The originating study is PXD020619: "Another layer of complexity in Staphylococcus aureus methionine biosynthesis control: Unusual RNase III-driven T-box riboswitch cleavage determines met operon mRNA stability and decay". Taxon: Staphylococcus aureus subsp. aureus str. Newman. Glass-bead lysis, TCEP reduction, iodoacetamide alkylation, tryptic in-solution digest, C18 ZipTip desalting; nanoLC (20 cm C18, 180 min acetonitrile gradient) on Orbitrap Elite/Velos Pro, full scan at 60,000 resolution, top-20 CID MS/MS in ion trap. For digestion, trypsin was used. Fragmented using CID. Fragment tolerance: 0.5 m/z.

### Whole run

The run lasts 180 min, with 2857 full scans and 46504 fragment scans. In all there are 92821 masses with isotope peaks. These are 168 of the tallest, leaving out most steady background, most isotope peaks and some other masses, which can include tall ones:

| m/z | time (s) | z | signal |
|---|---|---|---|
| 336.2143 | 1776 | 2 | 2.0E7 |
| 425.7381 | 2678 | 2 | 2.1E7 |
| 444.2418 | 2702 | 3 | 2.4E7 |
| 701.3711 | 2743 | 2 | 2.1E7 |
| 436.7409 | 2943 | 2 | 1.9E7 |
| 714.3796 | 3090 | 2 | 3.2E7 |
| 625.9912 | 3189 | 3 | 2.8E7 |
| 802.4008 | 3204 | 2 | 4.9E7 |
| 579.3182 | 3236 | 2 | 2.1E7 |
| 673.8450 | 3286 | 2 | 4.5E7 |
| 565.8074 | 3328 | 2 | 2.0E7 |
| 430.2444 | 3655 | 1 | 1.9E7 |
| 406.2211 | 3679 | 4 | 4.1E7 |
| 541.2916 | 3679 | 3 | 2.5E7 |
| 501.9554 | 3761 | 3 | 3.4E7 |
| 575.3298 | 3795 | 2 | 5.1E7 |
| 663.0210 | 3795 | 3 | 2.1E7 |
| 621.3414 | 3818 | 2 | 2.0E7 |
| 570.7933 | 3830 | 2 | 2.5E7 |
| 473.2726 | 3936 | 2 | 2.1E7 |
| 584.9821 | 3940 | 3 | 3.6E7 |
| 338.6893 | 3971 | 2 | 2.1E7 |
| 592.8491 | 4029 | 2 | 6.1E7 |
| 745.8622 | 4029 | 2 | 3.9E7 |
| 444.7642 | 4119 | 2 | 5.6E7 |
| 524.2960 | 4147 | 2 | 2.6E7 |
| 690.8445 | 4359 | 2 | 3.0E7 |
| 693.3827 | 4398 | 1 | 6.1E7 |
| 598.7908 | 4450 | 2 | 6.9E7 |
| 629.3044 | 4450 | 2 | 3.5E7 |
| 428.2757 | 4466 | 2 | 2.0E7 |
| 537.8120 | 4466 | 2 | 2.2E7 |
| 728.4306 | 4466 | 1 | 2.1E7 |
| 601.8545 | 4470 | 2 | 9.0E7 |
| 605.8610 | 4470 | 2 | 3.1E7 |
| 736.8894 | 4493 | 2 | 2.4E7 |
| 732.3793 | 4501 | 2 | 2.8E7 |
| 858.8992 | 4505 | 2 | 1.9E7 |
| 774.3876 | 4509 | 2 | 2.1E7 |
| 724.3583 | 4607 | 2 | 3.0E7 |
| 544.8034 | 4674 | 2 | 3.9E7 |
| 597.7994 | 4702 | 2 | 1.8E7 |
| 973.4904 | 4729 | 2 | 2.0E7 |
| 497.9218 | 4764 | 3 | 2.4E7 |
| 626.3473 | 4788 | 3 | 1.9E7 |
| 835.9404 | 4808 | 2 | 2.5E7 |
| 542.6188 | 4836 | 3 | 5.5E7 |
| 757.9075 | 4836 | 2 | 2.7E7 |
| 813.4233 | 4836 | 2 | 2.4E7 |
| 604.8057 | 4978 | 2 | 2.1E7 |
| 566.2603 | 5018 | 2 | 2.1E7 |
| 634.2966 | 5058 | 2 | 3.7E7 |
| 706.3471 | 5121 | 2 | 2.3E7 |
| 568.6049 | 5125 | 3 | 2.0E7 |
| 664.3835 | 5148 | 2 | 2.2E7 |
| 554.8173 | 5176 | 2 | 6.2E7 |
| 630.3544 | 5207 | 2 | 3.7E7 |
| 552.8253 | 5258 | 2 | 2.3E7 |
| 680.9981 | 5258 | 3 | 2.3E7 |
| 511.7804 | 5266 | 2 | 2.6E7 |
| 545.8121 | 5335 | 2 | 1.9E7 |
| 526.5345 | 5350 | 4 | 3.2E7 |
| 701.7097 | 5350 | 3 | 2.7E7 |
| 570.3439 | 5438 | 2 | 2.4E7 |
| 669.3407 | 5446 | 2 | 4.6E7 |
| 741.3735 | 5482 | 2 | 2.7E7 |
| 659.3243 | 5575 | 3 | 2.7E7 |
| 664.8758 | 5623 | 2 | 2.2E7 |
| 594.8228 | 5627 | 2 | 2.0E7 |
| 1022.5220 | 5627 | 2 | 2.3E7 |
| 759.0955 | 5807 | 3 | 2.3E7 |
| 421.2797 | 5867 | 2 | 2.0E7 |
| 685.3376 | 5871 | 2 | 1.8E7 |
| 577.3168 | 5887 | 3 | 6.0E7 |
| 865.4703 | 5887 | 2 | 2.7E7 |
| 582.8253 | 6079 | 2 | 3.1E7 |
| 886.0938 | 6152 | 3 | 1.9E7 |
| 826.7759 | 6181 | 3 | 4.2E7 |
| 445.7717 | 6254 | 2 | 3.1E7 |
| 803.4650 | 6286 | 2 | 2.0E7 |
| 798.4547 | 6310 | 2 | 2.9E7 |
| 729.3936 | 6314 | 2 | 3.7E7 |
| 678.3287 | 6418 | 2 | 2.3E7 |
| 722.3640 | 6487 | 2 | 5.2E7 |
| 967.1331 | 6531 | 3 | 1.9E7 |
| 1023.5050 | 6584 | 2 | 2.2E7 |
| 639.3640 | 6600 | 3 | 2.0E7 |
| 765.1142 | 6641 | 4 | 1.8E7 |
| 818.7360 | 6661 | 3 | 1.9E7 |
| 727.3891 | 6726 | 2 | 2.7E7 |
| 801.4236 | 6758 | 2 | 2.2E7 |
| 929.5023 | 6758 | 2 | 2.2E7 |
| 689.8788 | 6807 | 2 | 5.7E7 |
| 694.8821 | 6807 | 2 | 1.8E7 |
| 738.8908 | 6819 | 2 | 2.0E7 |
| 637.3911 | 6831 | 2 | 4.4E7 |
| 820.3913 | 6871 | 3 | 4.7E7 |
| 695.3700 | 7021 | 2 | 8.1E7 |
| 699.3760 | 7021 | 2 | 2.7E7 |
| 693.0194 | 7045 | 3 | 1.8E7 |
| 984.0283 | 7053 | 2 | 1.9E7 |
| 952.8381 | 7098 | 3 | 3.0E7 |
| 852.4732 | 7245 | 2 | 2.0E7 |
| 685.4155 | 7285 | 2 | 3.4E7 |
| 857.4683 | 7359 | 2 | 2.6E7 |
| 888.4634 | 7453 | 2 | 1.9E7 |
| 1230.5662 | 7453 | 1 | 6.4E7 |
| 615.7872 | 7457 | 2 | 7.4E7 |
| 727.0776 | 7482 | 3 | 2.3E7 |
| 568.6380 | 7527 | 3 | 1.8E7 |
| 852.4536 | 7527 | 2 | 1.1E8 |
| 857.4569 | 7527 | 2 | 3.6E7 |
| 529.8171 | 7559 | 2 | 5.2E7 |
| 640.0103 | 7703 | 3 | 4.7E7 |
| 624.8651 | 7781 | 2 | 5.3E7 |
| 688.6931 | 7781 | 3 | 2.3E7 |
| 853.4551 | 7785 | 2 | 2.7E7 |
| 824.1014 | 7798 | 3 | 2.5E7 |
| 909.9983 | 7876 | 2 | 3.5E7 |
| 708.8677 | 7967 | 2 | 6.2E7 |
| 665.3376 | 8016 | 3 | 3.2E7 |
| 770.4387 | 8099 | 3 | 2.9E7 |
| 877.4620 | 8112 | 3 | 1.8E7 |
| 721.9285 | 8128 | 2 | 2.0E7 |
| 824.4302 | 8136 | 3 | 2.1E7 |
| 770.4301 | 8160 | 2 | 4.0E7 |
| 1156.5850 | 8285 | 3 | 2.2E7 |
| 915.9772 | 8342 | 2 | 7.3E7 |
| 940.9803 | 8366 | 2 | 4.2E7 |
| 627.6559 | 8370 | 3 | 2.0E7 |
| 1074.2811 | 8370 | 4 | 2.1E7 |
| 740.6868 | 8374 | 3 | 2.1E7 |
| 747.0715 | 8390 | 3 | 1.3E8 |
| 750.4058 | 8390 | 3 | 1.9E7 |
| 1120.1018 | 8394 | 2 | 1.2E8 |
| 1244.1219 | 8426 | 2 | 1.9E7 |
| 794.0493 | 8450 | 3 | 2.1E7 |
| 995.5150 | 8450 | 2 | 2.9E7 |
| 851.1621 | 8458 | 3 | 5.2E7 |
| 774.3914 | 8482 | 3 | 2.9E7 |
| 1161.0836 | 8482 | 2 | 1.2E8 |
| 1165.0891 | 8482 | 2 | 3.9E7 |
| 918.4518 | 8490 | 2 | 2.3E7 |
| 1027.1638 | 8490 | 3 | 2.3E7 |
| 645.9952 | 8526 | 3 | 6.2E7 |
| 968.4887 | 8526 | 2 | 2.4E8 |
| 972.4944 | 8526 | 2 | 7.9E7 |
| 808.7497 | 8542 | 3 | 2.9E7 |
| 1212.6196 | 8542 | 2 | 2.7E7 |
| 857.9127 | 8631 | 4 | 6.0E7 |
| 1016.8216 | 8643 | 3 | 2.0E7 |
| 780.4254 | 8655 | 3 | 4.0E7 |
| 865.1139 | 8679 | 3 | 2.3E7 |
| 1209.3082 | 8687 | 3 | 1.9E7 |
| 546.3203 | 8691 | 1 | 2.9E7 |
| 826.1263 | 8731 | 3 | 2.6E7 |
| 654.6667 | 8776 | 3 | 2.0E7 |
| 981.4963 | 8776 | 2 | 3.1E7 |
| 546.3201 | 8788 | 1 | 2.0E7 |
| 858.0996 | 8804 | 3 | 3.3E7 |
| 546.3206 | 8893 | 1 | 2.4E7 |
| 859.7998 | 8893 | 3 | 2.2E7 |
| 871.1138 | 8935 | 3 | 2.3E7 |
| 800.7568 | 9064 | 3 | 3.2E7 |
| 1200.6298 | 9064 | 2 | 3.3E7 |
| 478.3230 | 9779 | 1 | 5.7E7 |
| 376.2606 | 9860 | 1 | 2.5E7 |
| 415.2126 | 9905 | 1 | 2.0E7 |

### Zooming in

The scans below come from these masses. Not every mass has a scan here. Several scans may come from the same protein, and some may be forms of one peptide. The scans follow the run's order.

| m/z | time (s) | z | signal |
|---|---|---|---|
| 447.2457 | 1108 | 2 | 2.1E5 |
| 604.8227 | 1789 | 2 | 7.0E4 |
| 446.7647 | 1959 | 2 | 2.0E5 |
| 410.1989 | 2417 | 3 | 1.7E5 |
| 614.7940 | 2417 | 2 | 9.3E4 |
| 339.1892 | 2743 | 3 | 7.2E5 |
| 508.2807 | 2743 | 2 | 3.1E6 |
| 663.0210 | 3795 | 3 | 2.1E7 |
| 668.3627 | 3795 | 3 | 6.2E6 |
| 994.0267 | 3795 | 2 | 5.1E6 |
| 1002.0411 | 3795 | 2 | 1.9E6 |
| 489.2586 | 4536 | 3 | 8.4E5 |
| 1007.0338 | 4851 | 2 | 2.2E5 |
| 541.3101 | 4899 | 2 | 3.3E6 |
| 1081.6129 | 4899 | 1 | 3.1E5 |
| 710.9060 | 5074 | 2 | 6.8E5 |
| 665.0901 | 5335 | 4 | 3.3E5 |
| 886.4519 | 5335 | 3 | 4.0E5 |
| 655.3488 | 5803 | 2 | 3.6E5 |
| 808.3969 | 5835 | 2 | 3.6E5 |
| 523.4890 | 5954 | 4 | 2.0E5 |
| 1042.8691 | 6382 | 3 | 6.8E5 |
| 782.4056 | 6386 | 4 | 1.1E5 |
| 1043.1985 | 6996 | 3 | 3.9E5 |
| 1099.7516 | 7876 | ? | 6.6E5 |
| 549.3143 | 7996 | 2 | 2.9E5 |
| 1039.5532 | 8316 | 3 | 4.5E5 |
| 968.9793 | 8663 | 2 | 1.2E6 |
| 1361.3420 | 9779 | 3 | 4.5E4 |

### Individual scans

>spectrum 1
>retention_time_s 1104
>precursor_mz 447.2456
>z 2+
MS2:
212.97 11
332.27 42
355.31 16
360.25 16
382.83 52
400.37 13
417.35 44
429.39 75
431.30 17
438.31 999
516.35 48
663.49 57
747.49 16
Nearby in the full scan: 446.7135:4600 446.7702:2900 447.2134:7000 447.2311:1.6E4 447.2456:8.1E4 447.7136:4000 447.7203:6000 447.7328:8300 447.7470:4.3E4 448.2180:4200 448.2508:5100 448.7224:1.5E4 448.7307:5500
Fragment ions: 417.35 = y3, 516.35 = y4, 663.49 = y5, 332.27 = y5++, 382.83 = y6++, 360.25 = b3-H2O, 438.31 = precursor-H2O++
Candidates, best first:
#1 ETFVNRK | high
Source protein: Uncharacterized protein (NWMN_1820, A0A0H3KHI4)

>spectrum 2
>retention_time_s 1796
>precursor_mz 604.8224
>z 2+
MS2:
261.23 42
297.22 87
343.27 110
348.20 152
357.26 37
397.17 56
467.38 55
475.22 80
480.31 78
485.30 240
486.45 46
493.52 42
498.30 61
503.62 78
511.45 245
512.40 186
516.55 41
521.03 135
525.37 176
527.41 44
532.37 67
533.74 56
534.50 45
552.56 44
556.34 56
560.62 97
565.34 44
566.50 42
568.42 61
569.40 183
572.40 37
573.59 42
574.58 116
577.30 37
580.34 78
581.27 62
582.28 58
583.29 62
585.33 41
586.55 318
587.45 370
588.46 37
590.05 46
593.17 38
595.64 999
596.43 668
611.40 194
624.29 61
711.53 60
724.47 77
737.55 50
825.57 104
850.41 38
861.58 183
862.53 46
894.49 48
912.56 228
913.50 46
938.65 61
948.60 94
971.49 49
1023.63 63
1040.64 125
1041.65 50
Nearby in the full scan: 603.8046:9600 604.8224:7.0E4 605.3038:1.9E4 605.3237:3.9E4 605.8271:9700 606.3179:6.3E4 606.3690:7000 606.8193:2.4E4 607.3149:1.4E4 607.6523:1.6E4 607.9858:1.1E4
Fragment ions: 261.23 = y2, 348.20 = y3, 485.30 = y4, 711.53 = y6, 825.57 = y7, 912.56 = y8, 1040.64 = y9, 521.03 = y9++, 556.34 = y10++, 297.22 = b3, 498.30 = b5, 611.40 = b6, 724.47 = b7, 861.58 = b8, 948.60 = b9, 467.38 = y4-H2O, 580.34 = y5-H2O, 894.49 = y8-H2O, 1023.63 = y9-NH3, 480.31 = b5-H2O, 595.64 = precursor-H2O++, 486.45 = y4 isotope, 862.53 = b8 isotope, 913.50 = y8 isotope, 1041.65 = y9 isotope
Candidates, best first:
#1 (+26.02)-AAQSNLIHSNK | fairly high
Source protein: Small ribosomal subunit protein bS20 (rpsT, A6QHC8)

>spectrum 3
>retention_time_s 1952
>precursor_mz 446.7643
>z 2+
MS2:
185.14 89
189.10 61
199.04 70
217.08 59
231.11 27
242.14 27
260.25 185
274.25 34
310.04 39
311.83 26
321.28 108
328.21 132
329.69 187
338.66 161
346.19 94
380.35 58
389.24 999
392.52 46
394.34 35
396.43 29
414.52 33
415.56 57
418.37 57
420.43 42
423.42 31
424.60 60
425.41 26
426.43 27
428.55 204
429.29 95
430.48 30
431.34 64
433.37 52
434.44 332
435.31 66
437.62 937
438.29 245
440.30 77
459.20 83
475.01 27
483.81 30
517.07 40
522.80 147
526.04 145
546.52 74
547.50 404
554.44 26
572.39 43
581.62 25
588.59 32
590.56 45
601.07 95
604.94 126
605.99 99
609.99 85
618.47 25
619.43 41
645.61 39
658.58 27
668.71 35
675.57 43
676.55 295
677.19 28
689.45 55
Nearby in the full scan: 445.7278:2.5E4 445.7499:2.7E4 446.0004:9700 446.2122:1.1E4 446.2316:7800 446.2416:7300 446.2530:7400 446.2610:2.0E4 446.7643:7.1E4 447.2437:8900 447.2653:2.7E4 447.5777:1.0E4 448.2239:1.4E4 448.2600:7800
Fragment ions: 185.14 = y1, 321.28 = y2, 434.44 = y3, 547.50 = y4, 676.55 = y5, 389.24 = y6++, 217.08 = b2, 346.19 = b3, 459.20 = b4, 572.39 = b5, 658.58 = y5-H2O, 199.04 = b2-H2O, 328.21 = b3-H2O, 189.10 = a2, 437.62 = precursor-H2O++, 435.31 = y3 isotope
Candidates, best first:
#1 DTELLK(+8.01)R(+10.01) | high
Source protein: Small ribosomal subunit protein bS18 (rpsR, A6QE49)

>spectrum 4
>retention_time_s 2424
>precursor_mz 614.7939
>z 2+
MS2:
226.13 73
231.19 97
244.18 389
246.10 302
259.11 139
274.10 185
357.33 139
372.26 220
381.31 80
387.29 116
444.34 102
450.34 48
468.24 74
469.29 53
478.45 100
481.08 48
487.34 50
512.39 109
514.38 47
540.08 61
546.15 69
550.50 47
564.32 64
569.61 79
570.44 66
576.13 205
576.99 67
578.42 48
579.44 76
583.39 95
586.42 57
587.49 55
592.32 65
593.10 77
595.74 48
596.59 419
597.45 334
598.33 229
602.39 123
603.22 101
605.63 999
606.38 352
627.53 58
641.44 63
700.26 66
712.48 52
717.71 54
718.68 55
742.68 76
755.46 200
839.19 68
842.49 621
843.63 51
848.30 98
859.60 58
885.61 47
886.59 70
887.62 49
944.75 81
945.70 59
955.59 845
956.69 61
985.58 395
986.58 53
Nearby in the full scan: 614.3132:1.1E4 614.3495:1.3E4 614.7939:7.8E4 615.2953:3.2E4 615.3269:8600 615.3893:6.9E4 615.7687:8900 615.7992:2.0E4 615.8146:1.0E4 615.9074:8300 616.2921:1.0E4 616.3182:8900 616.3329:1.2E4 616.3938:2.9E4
Fragment ions: 244.18 = y2, 381.31 = y3, 512.39 = y4, 641.44 = y5, 755.46 = y6, 842.49 = y7, 955.59 = y8, 478.45 = y8++, 274.10 = b2, 387.29 = b3, 985.58 = b8, 246.10 = a2, 605.63 = precursor-H2O++, 843.63 = y7 isotope, 956.69 = y8 isotope, 986.58 = b8 isotope
Candidates, best first:
#1 C(+57.02)ILSNEMHPK | high
Source protein: DNA-binding protein (ylxR, W8TU12)

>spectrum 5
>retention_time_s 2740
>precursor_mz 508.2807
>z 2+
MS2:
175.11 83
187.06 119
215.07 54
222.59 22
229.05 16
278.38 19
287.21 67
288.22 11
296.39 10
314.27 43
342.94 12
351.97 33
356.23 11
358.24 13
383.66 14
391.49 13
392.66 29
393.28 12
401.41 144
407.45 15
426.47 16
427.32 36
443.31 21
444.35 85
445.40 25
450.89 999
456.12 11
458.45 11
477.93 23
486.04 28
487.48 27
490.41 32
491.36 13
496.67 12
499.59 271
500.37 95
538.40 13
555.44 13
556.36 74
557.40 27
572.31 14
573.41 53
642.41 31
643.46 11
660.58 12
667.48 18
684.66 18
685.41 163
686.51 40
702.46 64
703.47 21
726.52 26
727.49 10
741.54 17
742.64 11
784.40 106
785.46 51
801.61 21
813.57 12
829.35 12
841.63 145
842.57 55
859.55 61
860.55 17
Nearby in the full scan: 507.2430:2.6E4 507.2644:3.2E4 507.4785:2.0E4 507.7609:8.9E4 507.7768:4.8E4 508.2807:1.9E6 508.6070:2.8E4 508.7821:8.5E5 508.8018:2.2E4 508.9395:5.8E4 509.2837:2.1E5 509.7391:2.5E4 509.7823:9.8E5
Fragment ions: 175.11 = y1, 444.35 = y3, 573.41 = y4, 287.21 = y4++, 702.46 = y5, 801.61 = y6, 401.41 = y6++, 450.89 = y7++, 215.07 = b2, 443.31 = b4, 685.41 = b6, 841.63 = b7, 427.32 = y3-NH3, 556.36 = y4-NH3, 784.40 = y6-NH3, 187.06 = a2, 499.59 = precursor-H2O++, 445.40 = y3 isotope, 557.40 = y4-NH3 isotope, 686.51 = b6 isotope, 703.47 = y5 isotope, 785.46 = y6-NH3 isotope, 842.57 = b7 isotope
Candidates, best first:
#1 DVVEEIRR | high
Source protein: Uncharacterized protein (NWMN_1820, A0A0H3KHI4)

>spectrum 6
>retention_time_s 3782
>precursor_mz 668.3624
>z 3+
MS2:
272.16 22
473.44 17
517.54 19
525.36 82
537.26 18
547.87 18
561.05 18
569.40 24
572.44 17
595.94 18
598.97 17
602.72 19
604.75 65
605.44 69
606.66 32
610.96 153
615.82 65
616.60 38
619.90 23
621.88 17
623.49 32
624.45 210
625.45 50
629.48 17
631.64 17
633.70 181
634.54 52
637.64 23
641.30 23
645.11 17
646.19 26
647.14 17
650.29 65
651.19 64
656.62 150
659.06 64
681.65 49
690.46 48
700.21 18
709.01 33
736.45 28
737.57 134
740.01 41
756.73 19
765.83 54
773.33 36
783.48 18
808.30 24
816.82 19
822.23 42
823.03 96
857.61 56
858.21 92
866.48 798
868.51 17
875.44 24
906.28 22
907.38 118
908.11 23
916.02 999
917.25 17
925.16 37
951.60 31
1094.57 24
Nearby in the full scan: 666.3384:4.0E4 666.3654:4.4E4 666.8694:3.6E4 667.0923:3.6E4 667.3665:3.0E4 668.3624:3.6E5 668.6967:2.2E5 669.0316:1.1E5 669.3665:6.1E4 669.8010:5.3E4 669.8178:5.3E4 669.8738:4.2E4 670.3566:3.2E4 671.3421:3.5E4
Fragment ions: 525.36 = y5, 624.45 = y6, 737.57 = y7, 615.82 = y11++, 709.01 = y13++, 823.03 = y15++, 916.02 = y17++, 951.60 = y18++, 272.16 = b3, 773.33 = b8, 633.70 = b12++, 690.46 = b13++, 740.01 = b14++, 875.44 = b17++, 925.16 = b18++, 641.30 = b7-NH3, 866.48 = y8 or y16++, 907.38 = y17-H2O++ or y17-NH3++, 625.45 = y6 isotope
Candidates, best first:
#1 TAVSNNADNK(+8.01)NELVSLAVK(+8.01) | high
Source protein: Small ribosomal subunit protein bS20 (rpsT, A6QHC8)

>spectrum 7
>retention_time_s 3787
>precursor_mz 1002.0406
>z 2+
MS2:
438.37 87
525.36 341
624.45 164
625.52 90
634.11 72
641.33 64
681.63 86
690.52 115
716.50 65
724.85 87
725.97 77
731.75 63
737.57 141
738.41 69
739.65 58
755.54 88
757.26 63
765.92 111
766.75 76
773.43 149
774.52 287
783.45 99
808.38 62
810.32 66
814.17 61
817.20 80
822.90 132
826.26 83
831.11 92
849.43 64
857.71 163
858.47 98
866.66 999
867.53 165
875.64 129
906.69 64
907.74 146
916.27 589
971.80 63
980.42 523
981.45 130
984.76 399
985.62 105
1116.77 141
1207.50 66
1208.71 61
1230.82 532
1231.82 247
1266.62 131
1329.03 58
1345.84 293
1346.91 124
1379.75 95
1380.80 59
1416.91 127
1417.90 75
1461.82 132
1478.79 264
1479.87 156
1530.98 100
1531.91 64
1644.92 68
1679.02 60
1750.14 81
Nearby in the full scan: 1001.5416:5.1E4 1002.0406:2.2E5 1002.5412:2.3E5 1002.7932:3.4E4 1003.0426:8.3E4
Same neutral mass as scan 6, in a different charge state and at about the same time. Shared peaks include scan 6's b8, b13++, b17++, y5, y6, y7 and y17++.
Fragment ions: 438.37 = y4, 525.36 = y5, 624.45 = y6, 737.57 = y7, 980.42 = y9, 1116.77 = y10, 1230.82 = y11, 1345.84 = y12, 1416.91 = y13, 1530.98 = y14, 765.92 = y14++, 1644.92 = y15, 916.27 = y17++, 773.43 = b8, 1266.62 = b12, 1379.75 = b13, 690.52 = b13++, 1478.79 = b14, 783.45 = b15++, 1679.02 = b16, 875.64 = b17++, 814.17 = y15-H2O++, 857.71 = y16-H2O++, 641.33 = b7-NH3, 755.54 = b8-H2O, 1461.82 = b14-NH3, 866.66 = y8 or y16++, 738.41 = y7 isotope, 981.45 = y9 isotope, 1231.82 = y11 isotope, 1346.91 = y12 isotope, 1380.80 = b13 isotope, 1417.90 = y13 isotope, 1479.87 = b14 isotope, 1531.91 = y14 isotope
Candidates, best first:
#1 TAVSNNADNK(+8.01)NELVSLAVK(+8.01) | high
Source protein: Small ribosomal subunit protein bS20 (rpsT, A6QHC8)

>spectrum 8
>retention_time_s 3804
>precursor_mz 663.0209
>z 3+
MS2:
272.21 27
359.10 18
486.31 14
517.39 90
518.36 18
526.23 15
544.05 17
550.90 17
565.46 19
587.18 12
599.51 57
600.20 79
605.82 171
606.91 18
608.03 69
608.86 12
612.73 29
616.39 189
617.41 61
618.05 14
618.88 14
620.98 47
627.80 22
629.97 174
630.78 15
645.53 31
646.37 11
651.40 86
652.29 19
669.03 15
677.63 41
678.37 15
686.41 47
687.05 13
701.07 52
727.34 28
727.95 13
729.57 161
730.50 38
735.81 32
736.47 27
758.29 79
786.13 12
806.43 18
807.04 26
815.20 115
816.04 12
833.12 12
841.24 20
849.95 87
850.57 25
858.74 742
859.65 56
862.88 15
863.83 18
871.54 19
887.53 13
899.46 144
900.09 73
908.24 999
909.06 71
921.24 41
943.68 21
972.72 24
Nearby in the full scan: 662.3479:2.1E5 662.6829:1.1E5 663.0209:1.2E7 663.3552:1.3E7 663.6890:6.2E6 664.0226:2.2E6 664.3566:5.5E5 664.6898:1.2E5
Relative to scan 6, this peptide measures about 16.02 Da lighter. Recurring here: scan 6's b3. Moved by the same mass, divided by the ion's charge: scan 6's y11++ to 608.03, y13++ to 701.07, y15++ to 815.20, y17++ to 908.24, y18++ to 943.68.
Fragment ions: 517.39 = y5, 616.39 = y6, 729.57 = y7, 972.72 = y9, 608.03 = y11++, 701.07 = y13++, 758.29 = y14++, 815.20 = y15++, 908.24 = y17++, 605.82 = y17+++, 943.68 = y18++, 272.21 = b3, 629.97 = b12++, 686.41 = b13++, 921.24 = b18++, 858.74 = y16++ or y8, 899.46 = y17-H2O++ or y17-NH3++, 518.36 = y5 isotope, 617.41 = y6 isotope, 730.50 = y7 isotope
Candidates, best first:
#1 TAVSNNADNKNELVSLAVK | high
Source protein: Small ribosomal subunit protein bS20 (rpsT, A6QHC8)

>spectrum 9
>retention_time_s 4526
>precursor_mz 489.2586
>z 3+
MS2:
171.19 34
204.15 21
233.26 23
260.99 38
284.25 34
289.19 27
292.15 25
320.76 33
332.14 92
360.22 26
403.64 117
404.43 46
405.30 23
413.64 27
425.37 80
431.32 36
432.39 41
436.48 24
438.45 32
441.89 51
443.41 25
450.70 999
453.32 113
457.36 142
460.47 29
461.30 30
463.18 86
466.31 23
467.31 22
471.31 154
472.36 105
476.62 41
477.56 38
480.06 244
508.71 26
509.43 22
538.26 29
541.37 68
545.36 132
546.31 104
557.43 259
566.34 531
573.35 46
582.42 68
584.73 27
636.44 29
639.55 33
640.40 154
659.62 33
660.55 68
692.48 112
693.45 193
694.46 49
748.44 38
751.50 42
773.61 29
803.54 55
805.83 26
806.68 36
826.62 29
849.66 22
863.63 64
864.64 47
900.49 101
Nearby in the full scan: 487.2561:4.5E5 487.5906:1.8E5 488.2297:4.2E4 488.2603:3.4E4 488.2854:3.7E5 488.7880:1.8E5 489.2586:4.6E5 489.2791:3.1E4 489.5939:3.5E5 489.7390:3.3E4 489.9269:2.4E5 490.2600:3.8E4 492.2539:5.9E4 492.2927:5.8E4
Fragment ions: 541.37 = y4, 640.40 = y5, 803.54 = y6, 900.49 = y7, 450.70 = y7++, 453.32 = b4, 566.34 = b5, 332.14 = b6++, 826.62 = b7, 463.18 = b8++, 660.55 = b11++
Candidates, best first:
#1 HMALLPYVK(+8.01)EEQ | high
Source protein: Small ribosomal subunit protein bS18 (rpsR, A6QE49)

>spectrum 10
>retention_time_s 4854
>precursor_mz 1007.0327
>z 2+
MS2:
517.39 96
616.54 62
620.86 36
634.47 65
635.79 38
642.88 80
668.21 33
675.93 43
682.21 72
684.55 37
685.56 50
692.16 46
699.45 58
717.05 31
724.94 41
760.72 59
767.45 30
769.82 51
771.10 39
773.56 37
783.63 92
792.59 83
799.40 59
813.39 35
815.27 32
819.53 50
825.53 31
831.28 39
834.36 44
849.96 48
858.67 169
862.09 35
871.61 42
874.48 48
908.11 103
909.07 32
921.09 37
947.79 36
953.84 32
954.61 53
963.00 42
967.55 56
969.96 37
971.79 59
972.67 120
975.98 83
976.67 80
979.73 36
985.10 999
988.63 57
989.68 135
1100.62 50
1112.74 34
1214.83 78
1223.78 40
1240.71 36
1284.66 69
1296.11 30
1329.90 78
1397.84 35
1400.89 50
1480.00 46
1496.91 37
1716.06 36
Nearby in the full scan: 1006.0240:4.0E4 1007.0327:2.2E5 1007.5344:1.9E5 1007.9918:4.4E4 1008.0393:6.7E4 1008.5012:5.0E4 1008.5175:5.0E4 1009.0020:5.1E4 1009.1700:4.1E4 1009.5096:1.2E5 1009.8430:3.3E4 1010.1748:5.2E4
Against scan 8, this peptide measures about 26.01 Da heavier. Shared peaks include that scan's y5, y6, y9 and y17++. Shifted by that mass, divided by the ion's charge: scan 8's b12++ to 642.88.
Fragment ions: 517.39 = y5, 616.54 = y6, 858.67 = y8, 972.67 = y9, 1214.83 = y11, 1329.90 = y12, 1400.89 = y13, 1716.06 = y16, 908.11 = y17++, 684.55 = b7, 799.40 = b8, 1284.66 = b12, 642.88 = b12++, 1397.84 = b13, 792.59 = b15++, 954.61 = y9-H2O, 783.63 = b15-H2O++
Candidates, best first:
#1 (+26.02)-TAVSNNADNKNELVSLAVK | medium
Source protein: Small ribosomal subunit protein bS20 (rpsT, A6QHC8), if the peptide is right

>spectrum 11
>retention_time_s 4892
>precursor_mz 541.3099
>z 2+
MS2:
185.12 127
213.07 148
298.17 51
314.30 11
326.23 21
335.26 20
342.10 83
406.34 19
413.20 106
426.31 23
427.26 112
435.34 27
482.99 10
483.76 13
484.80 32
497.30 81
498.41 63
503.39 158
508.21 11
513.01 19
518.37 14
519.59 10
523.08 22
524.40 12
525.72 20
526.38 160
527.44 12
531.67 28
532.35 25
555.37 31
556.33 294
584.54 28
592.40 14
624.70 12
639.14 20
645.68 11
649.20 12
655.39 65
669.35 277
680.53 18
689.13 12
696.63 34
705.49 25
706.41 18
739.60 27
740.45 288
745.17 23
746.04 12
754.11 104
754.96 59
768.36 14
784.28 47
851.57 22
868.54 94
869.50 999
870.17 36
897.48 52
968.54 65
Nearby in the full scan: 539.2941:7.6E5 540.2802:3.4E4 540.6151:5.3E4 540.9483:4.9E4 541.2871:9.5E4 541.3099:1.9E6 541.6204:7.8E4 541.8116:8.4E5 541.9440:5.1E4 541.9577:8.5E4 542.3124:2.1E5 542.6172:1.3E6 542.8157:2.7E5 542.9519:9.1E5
Fragment ions: 298.17 = y2, 427.26 = y3, 556.33 = y4, 669.35 = y5, 335.26 = y5++, 740.45 = y6, 869.50 = y7, 435.34 = y7++, 968.54 = y8, 484.80 = y8++, 213.07 = b2, 342.10 = b3, 413.20 = b4, 526.38 = b5, 655.39 = b6, 784.28 = b7, 897.48 = b8, 851.57 = y7-H2O, 185.12 = y1 or a2, 532.35 = precursor-H2O++, 527.44 = b5 isotope
Candidates, best first:
#1 IVEALEELR(+10.01) | high
Source protein: D-alanyl carrier protein (dltC, A6QFE5)

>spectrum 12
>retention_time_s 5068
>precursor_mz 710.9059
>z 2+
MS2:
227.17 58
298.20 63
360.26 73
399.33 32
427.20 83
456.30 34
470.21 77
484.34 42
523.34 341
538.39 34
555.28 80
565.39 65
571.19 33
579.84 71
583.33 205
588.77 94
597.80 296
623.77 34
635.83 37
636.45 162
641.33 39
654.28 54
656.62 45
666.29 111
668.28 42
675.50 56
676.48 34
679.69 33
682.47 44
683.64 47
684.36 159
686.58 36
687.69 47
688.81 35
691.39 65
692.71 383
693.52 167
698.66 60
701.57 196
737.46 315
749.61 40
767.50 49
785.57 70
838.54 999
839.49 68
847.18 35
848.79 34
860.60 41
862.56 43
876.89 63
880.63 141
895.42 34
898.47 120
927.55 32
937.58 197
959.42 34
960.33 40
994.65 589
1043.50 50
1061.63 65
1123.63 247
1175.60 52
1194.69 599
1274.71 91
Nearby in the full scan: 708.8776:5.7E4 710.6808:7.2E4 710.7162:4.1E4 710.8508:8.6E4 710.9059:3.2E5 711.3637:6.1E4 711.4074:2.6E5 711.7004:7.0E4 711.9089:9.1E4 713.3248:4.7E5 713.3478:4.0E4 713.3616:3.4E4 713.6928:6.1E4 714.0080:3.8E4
Fragment ions: 360.26 = y3, 523.34 = y4, 636.45 = y5, 737.46 = y6, 838.54 = y7, 937.58 = y8, 994.65 = y9, 1123.63 = y10, 1194.69 = y11, 597.80 = y11++, 227.17 = b2, 298.20 = b3, 427.20 = b4, 484.34 = b5, 583.33 = b6, 684.36 = b7, 785.57 = b8, 898.47 = b9, 1061.63 = b10, 1175.60 = b11, 1274.71 = b12, 588.77 = y11-H2O++, 565.39 = b6-H2O, 666.29 = b7-H2O, 767.50 = b8-H2O, 880.63 = b9-H2O, 399.33 = a4, 456.30 = a5, 839.49 = y7 isotope
Candidates, best first:
#1 LIAEGVTTIYNVK | high
Source protein: UDP-N-acetylglucosamine 1-carboxyvinyltransferase 2 (murA2, P65456)

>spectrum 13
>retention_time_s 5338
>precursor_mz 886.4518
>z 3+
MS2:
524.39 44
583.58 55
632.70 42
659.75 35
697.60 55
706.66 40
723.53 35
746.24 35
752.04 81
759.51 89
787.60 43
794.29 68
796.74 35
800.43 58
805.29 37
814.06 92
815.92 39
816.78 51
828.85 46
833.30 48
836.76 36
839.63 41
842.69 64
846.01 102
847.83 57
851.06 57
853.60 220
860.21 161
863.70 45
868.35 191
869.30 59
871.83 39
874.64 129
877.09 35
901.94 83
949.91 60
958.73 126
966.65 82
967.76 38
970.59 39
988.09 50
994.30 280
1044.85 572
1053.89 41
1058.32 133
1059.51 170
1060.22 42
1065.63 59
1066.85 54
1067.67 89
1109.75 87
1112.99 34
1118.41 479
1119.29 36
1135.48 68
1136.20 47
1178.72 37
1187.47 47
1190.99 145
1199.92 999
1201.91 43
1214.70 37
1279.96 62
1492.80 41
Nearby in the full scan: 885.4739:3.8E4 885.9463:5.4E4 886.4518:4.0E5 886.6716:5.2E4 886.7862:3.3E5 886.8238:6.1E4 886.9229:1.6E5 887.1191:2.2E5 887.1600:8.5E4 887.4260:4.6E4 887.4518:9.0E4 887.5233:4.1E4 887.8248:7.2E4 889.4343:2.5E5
Fragment ions: 759.51 = y6, 874.64 = y7, 697.60 = y11++, 901.94 = y15++, 958.73 = y16++, 994.30 = y17++, 1044.85 = y18++, 1118.41 = y19++, 1199.92 = y20++, 853.60 = y21+++, 1492.80 = b13, 1190.99 = y20-H2O++ or y20-NH3++
Candidates, best first:
#1 VC(+57.02)YFTANGITHIDYKDTELLKR | high
Source protein: Small ribosomal subunit protein bS18 (rpsR, A6QE49)

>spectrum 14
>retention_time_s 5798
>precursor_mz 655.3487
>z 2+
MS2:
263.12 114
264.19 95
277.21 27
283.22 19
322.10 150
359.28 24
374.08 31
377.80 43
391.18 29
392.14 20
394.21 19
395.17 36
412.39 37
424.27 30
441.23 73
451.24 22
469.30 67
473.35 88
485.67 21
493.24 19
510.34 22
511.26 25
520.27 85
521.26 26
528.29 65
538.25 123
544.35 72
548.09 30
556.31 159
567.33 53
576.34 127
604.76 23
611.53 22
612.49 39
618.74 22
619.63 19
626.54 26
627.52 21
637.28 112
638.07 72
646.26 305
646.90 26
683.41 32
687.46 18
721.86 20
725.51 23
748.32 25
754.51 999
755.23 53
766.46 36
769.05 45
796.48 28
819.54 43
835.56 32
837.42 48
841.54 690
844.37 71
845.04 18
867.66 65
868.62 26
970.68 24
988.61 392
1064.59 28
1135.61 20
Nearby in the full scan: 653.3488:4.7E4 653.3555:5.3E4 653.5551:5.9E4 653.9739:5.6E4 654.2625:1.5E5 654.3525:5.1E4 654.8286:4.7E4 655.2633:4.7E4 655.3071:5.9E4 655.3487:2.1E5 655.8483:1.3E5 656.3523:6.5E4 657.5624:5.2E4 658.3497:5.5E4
Fragment ions: 359.28 = y3, 473.35 = y4, 544.35 = y5, 754.51 = y7, 377.80 = y7++, 841.54 = y8, 988.61 = y9, 576.34 = y10++, 322.10 = b3, 469.30 = b4, 556.31 = b5, 766.46 = b7, 837.42 = b8, 1064.59 = b10, 1135.61 = b11, 970.68 = y9-H2O, 451.24 = b4-H2O, 538.25 = b5-H2O, 748.32 = b7-H2O, 819.54 = b8-H2O, 441.23 = a4, 528.29 = a5, 646.26 = precursor-H2O++
Candidates, best first:
#1 TGYFSPLANLAR | high
Source protein: MazG nucleotide pyrophosphohydrolase (NWMN_1370, A0A0H3KGI2)

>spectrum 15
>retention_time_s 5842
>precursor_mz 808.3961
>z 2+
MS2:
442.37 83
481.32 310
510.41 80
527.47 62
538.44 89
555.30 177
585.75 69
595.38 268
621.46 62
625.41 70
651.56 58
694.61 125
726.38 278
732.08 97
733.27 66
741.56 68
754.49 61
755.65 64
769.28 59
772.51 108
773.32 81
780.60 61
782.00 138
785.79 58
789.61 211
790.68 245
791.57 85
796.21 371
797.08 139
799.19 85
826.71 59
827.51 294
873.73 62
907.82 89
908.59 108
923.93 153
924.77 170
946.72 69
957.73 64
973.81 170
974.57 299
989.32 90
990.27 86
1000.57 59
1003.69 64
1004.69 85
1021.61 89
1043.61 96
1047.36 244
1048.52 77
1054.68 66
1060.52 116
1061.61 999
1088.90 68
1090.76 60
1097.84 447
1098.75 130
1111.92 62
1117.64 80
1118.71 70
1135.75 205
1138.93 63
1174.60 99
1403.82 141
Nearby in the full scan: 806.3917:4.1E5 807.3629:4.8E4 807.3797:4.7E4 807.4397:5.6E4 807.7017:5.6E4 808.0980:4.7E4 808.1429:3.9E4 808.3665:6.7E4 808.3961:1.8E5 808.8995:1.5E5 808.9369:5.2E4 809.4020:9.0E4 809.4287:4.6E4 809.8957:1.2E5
Fragment ions: 481.32 = y4, 595.38 = y5, 726.38 = y6, 827.51 = y7, 974.57 = y8, 1061.61 = y9, 1174.60 = y10, 1403.82 = y12, 442.37 = b4, 555.30 = b5, 789.61 = b7, 1021.61 = b9, 1135.75 = b10, 1043.61 = y9-H2O, 538.44 = b5-NH3, 625.41 = b6-NH3, 772.51 = b7-NH3, 873.73 = b8-NH3, 1003.69 = b9-H2O, 1004.69 = b9-NH3, 1117.64 = b10-H2O, 527.47 = a5
Candidates, best first:
#1 VLDNISFTMNPNDK(+8.01) | high
Source protein: ABC transporter ATP-binding protein (NWMN_1303, A0A0H3KCP0)

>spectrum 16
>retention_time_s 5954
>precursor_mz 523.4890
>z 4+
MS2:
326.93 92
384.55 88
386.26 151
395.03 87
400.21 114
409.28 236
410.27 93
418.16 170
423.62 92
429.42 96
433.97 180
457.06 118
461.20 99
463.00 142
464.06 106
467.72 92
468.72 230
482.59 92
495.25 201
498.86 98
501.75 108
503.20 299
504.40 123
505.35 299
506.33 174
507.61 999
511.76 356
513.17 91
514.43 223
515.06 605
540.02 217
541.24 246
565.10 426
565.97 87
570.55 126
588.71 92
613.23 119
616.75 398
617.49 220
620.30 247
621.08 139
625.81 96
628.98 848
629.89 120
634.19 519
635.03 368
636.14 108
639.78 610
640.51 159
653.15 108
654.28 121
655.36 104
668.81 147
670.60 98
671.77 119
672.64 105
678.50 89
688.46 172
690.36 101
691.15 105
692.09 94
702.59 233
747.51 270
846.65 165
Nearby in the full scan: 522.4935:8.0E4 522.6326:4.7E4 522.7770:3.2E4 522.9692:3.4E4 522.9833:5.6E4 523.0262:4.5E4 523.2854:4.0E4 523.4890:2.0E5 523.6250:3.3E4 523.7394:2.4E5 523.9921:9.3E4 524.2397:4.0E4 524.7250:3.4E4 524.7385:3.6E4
Fragment ions: 654.28 = y5, 507.61 = y8++, 565.10 = y9++, 628.98 = y10++, 702.59 = y11++, 540.02 = b10++, 613.23 = b11++, 541.24 = y4 or b6, 639.78 = y16+++ or b17+++
Candidates, best first:
#1 SSGHDGFM(+15.99)QDFVLLNHDR | high
Source protein: Ribulose-5-phosphate reductase (tarJ, A0A0H3K5U9)

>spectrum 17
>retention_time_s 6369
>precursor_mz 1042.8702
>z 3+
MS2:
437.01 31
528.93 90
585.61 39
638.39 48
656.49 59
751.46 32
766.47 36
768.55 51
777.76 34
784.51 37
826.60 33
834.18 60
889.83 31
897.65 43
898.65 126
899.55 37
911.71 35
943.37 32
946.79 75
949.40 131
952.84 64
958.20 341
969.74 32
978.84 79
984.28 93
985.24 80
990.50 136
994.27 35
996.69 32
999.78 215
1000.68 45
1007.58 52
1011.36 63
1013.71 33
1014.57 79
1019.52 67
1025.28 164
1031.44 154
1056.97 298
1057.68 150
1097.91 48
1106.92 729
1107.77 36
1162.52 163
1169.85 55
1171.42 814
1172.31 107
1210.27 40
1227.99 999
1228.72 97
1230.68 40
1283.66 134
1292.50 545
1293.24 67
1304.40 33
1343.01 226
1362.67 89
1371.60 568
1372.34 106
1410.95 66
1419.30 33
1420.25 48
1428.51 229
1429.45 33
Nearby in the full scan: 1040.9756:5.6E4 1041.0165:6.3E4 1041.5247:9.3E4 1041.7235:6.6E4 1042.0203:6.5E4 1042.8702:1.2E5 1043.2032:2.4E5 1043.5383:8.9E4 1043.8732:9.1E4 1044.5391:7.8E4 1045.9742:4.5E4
Fragment ions: 528.93 = y9++, 1169.85 = y10, 834.18 = y15++, 898.65 = y16++, 949.40 = y17++, 999.78 = y18++, 1056.97 = y19++, 1106.92 = y20++, 1171.42 = y21++, 1227.99 = y22++, 1292.50 = y23++, 1343.01 = y24++, 1371.60 = y25++, 1428.51 = y26++, 1014.57 = b10, 1230.68 = b12, 1420.25 = b27++, 990.50 = y27+++ or y18-H2O++, 1162.52 = y21-H2O++ or y21-NH3++, 1362.67 = y25-NH3++ or y25-H2O++
Candidates, best first:
#1 ASLNGTELEVDTTEIQNAALPNNKVESLR | fairly high
#2 ATLNGSELEVDTTEIQNAALPNNKVESLR | very low
Source protein: UDP-N-acetylglucosamine 1-carboxyvinyltransferase 2 (murA2, P65456)

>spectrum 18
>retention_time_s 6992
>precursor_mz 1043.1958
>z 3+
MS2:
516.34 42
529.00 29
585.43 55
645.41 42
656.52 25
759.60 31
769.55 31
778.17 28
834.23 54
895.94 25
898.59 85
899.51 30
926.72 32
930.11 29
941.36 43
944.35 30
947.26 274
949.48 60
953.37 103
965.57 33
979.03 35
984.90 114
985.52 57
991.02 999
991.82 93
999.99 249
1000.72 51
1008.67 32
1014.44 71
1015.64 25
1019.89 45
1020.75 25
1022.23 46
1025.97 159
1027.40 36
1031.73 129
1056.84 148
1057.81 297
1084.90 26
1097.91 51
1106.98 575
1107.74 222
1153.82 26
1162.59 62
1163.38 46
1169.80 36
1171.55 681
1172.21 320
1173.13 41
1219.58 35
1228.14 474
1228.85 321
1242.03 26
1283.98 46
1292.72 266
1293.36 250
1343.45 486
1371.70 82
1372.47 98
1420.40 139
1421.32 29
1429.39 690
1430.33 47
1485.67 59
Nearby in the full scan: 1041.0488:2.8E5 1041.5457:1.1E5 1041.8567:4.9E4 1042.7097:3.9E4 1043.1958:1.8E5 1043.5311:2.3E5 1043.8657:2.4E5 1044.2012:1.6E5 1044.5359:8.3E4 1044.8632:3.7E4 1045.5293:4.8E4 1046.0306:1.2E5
Relative to scan 17, the neutral mass is about 0.98 Da heavier. The peaks in common include that scan's y17++, y18++, y20++, y21++, y22++, y23++, y24++ and y25++.
Fragment ions: 1169.80 = y10, 949.48 = y17++, 999.99 = y18++, 1057.81 = y19++, 1106.98 = y20++, 1171.55 = y21++, 1228.14 = y22++, 1292.72 = y23++, 1343.45 = y24++, 1371.70 = y25++, 1014.44 = b10
Candidates, best first:
#1 ASLNGTELEVDTTEIQN(+0.98)AALPNNKVESLR | medium
#2 ASLNGTELEVDTTEIQ(+0.98)NAALPNNKVESLR | very low
Source protein: UDP-N-acetylglucosamine 1-carboxyvinyltransferase 2 (murA2, P65456)

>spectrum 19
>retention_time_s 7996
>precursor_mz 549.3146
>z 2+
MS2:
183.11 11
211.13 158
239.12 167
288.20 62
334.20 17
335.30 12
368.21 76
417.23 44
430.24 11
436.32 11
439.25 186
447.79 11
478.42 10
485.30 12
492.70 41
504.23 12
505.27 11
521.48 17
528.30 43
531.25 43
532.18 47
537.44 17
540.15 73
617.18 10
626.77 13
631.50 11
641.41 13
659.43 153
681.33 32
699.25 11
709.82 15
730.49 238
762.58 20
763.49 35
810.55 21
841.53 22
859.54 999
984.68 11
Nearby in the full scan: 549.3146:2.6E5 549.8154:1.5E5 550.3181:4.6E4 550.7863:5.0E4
Fragment ions: -
Candidates, best first: not identified

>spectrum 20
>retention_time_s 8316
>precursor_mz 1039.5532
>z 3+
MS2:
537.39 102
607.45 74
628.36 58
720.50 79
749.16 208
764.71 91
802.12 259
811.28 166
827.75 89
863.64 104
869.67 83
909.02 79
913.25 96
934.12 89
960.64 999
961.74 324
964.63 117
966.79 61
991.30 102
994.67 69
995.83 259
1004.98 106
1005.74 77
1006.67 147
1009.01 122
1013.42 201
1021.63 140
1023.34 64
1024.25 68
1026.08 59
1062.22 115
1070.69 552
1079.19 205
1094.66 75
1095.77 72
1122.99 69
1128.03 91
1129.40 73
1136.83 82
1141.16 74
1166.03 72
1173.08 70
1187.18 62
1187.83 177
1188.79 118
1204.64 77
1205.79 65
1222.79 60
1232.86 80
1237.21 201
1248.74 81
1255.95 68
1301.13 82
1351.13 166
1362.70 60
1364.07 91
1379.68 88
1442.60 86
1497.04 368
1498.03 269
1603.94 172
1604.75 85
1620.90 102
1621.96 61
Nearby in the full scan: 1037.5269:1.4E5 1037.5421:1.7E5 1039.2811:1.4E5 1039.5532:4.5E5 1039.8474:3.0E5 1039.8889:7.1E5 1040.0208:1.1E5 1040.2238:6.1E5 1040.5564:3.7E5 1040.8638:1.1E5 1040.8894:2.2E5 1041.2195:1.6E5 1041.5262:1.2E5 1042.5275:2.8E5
Fragment ions: 863.64 = y8, 960.64 = y9, 537.39 = y10++, 1187.83 = y11, 1497.04 = y14, 749.16 = y14++, 869.67 = y16++, 991.30 = y18++, 1129.40 = y20++, 1351.13 = y24++, 1379.68 = b11, 1620.90 = b13, 811.28 = b13++, 909.02 = b15++, 1079.19 = b18++, 1128.03 = b19++, 628.36 = b5-NH3, 1362.70 = b11-NH3, 802.12 = b13-H2O++, 961.74 = y9 isotope, 1188.79 = y11 isotope, 1498.03 = y14 isotope, 1621.96 = b13 isotope
Candidates, best first:
#1 QC(+57.02)QDISQYIENKIPVINIPVGYVANLK | high
Source protein: Uncharacterized protein (NWMN_0526, A0A0H3K768)

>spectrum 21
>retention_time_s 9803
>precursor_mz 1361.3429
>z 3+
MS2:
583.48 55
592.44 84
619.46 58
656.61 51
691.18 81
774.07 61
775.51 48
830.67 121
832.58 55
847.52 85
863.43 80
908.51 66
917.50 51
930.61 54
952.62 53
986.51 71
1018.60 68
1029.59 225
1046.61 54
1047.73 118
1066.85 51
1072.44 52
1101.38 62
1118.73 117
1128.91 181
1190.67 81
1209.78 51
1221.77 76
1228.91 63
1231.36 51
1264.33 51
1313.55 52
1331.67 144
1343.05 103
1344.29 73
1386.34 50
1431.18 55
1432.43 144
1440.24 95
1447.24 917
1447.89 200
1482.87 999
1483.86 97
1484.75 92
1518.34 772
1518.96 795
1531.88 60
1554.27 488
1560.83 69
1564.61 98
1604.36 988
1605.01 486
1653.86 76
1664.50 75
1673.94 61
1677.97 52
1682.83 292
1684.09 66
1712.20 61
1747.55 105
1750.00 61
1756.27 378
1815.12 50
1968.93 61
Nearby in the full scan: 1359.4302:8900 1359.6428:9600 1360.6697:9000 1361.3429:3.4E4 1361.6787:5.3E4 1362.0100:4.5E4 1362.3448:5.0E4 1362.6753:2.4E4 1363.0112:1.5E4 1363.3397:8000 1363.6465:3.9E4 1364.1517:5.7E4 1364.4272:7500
Fragment ions: -
Candidates, best first: unassigned

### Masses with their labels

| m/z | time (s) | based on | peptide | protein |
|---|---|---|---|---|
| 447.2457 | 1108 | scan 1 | ETFVNRK | Uncharacterized protein (A0A0H3KHI4) |
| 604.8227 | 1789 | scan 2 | (+26.02)-AAQSNLIHSNK | rpsT |
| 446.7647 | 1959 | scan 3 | DTELLK(+8.01)R(+10.01) | rpsR |
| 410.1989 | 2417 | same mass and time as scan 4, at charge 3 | C(+57.02)ILSNEMHPK | ylxR |
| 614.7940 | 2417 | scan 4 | C(+57.02)ILSNEMHPK | ylxR |
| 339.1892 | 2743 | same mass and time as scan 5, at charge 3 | DVVEEIRR | Uncharacterized protein (A0A0H3KHI4) |
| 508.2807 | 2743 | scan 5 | DVVEEIRR | Uncharacterized protein (A0A0H3KHI4) |
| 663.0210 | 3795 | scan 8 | TAVSNNADNKNELVSLAVK | rpsT |
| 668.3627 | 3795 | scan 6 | TAVSNNADNK(+8.01)NELVSLAVK(+8.01) | rpsT |
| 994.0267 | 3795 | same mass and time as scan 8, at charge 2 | TAVSNNADNKNELVSLAVK | rpsT |
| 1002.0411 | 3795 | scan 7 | TAVSNNADNK(+8.01)NELVSLAVK(+8.01) | rpsT |
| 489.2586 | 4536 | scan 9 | HMALLPYVK(+8.01)EEQ | rpsR |
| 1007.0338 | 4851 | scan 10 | (+26.02)-TAVSNNADNKNELVSLAVK (uncertain) | rpsT, if the peptide is right |
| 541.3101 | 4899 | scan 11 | IVEALEELR(+10.01) | dltC |
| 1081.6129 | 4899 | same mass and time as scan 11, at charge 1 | IVEALEELR(+10.01) | dltC |
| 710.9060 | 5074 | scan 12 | LIAEGVTTIYNVK | murA2 |
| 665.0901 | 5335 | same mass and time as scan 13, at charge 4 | VC(+57.02)YFTANGITHIDYKDTELLKR | rpsR |
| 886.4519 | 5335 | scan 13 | VC(+57.02)YFTANGITHIDYKDTELLKR | rpsR |
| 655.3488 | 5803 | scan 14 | TGYFSPLANLAR | MazG nucleotide pyrophosphohydrolase (A0A0H3KGI2) |
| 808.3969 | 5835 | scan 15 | VLDNISFTMNPNDK(+8.01) | ABC transporter ATP-binding protein (A0A0H3KCP0) |
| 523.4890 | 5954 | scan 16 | SSGHDGFM(+15.99)QDFVLLNHDR | tarJ |
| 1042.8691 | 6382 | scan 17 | ASLNGTELEVDTTEIQNAALPNNKVESLR | murA2 |
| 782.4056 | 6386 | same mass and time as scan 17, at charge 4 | ASLNGTELEVDTTEIQNAALPNNKVESLR | murA2 |
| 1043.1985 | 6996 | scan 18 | ASLNGTELEVDTTEIQN(+0.98)AALPNNKVESLR (site uncertain) | murA2 |
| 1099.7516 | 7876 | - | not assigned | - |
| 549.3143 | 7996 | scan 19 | not assigned | - |
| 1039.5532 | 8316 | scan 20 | QC(+57.02)QDISQYIENKIPVINIPVGYVANLK | Uncharacterized protein (A0A0H3K768) |
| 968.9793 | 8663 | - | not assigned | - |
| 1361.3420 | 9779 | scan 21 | not assigned | - |

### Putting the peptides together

- Scans 1 and 5: 2 peptides of Uncharacterized protein (NWMN_1820, A0A0H3KHI4). These scans cover residues 61-68 and 82-88 of its 91 residues.
- Scans 2, 6, 7 and 8: 2 peptides of Small ribosomal subunit protein bS20 (rpsT, A6QHC8). These scans cover residues 37-55 and 60-70 of its 83 residues. Scan 10 may belong here too.
- Scans 3, 9 and 13: 3 peptides of Small ribosomal subunit protein bS18 (rpsR, A6QE49). These scans cover residues 15-36 and 69-80 of its 80 residues.
- Scans 12, 17 and 18: 2 peptides of UDP-N-acetylglucosamine 1-carboxyvinyltransferase 2 (murA2, P65456). These scans cover residues 66-94 and 382-394 of its 419 residues.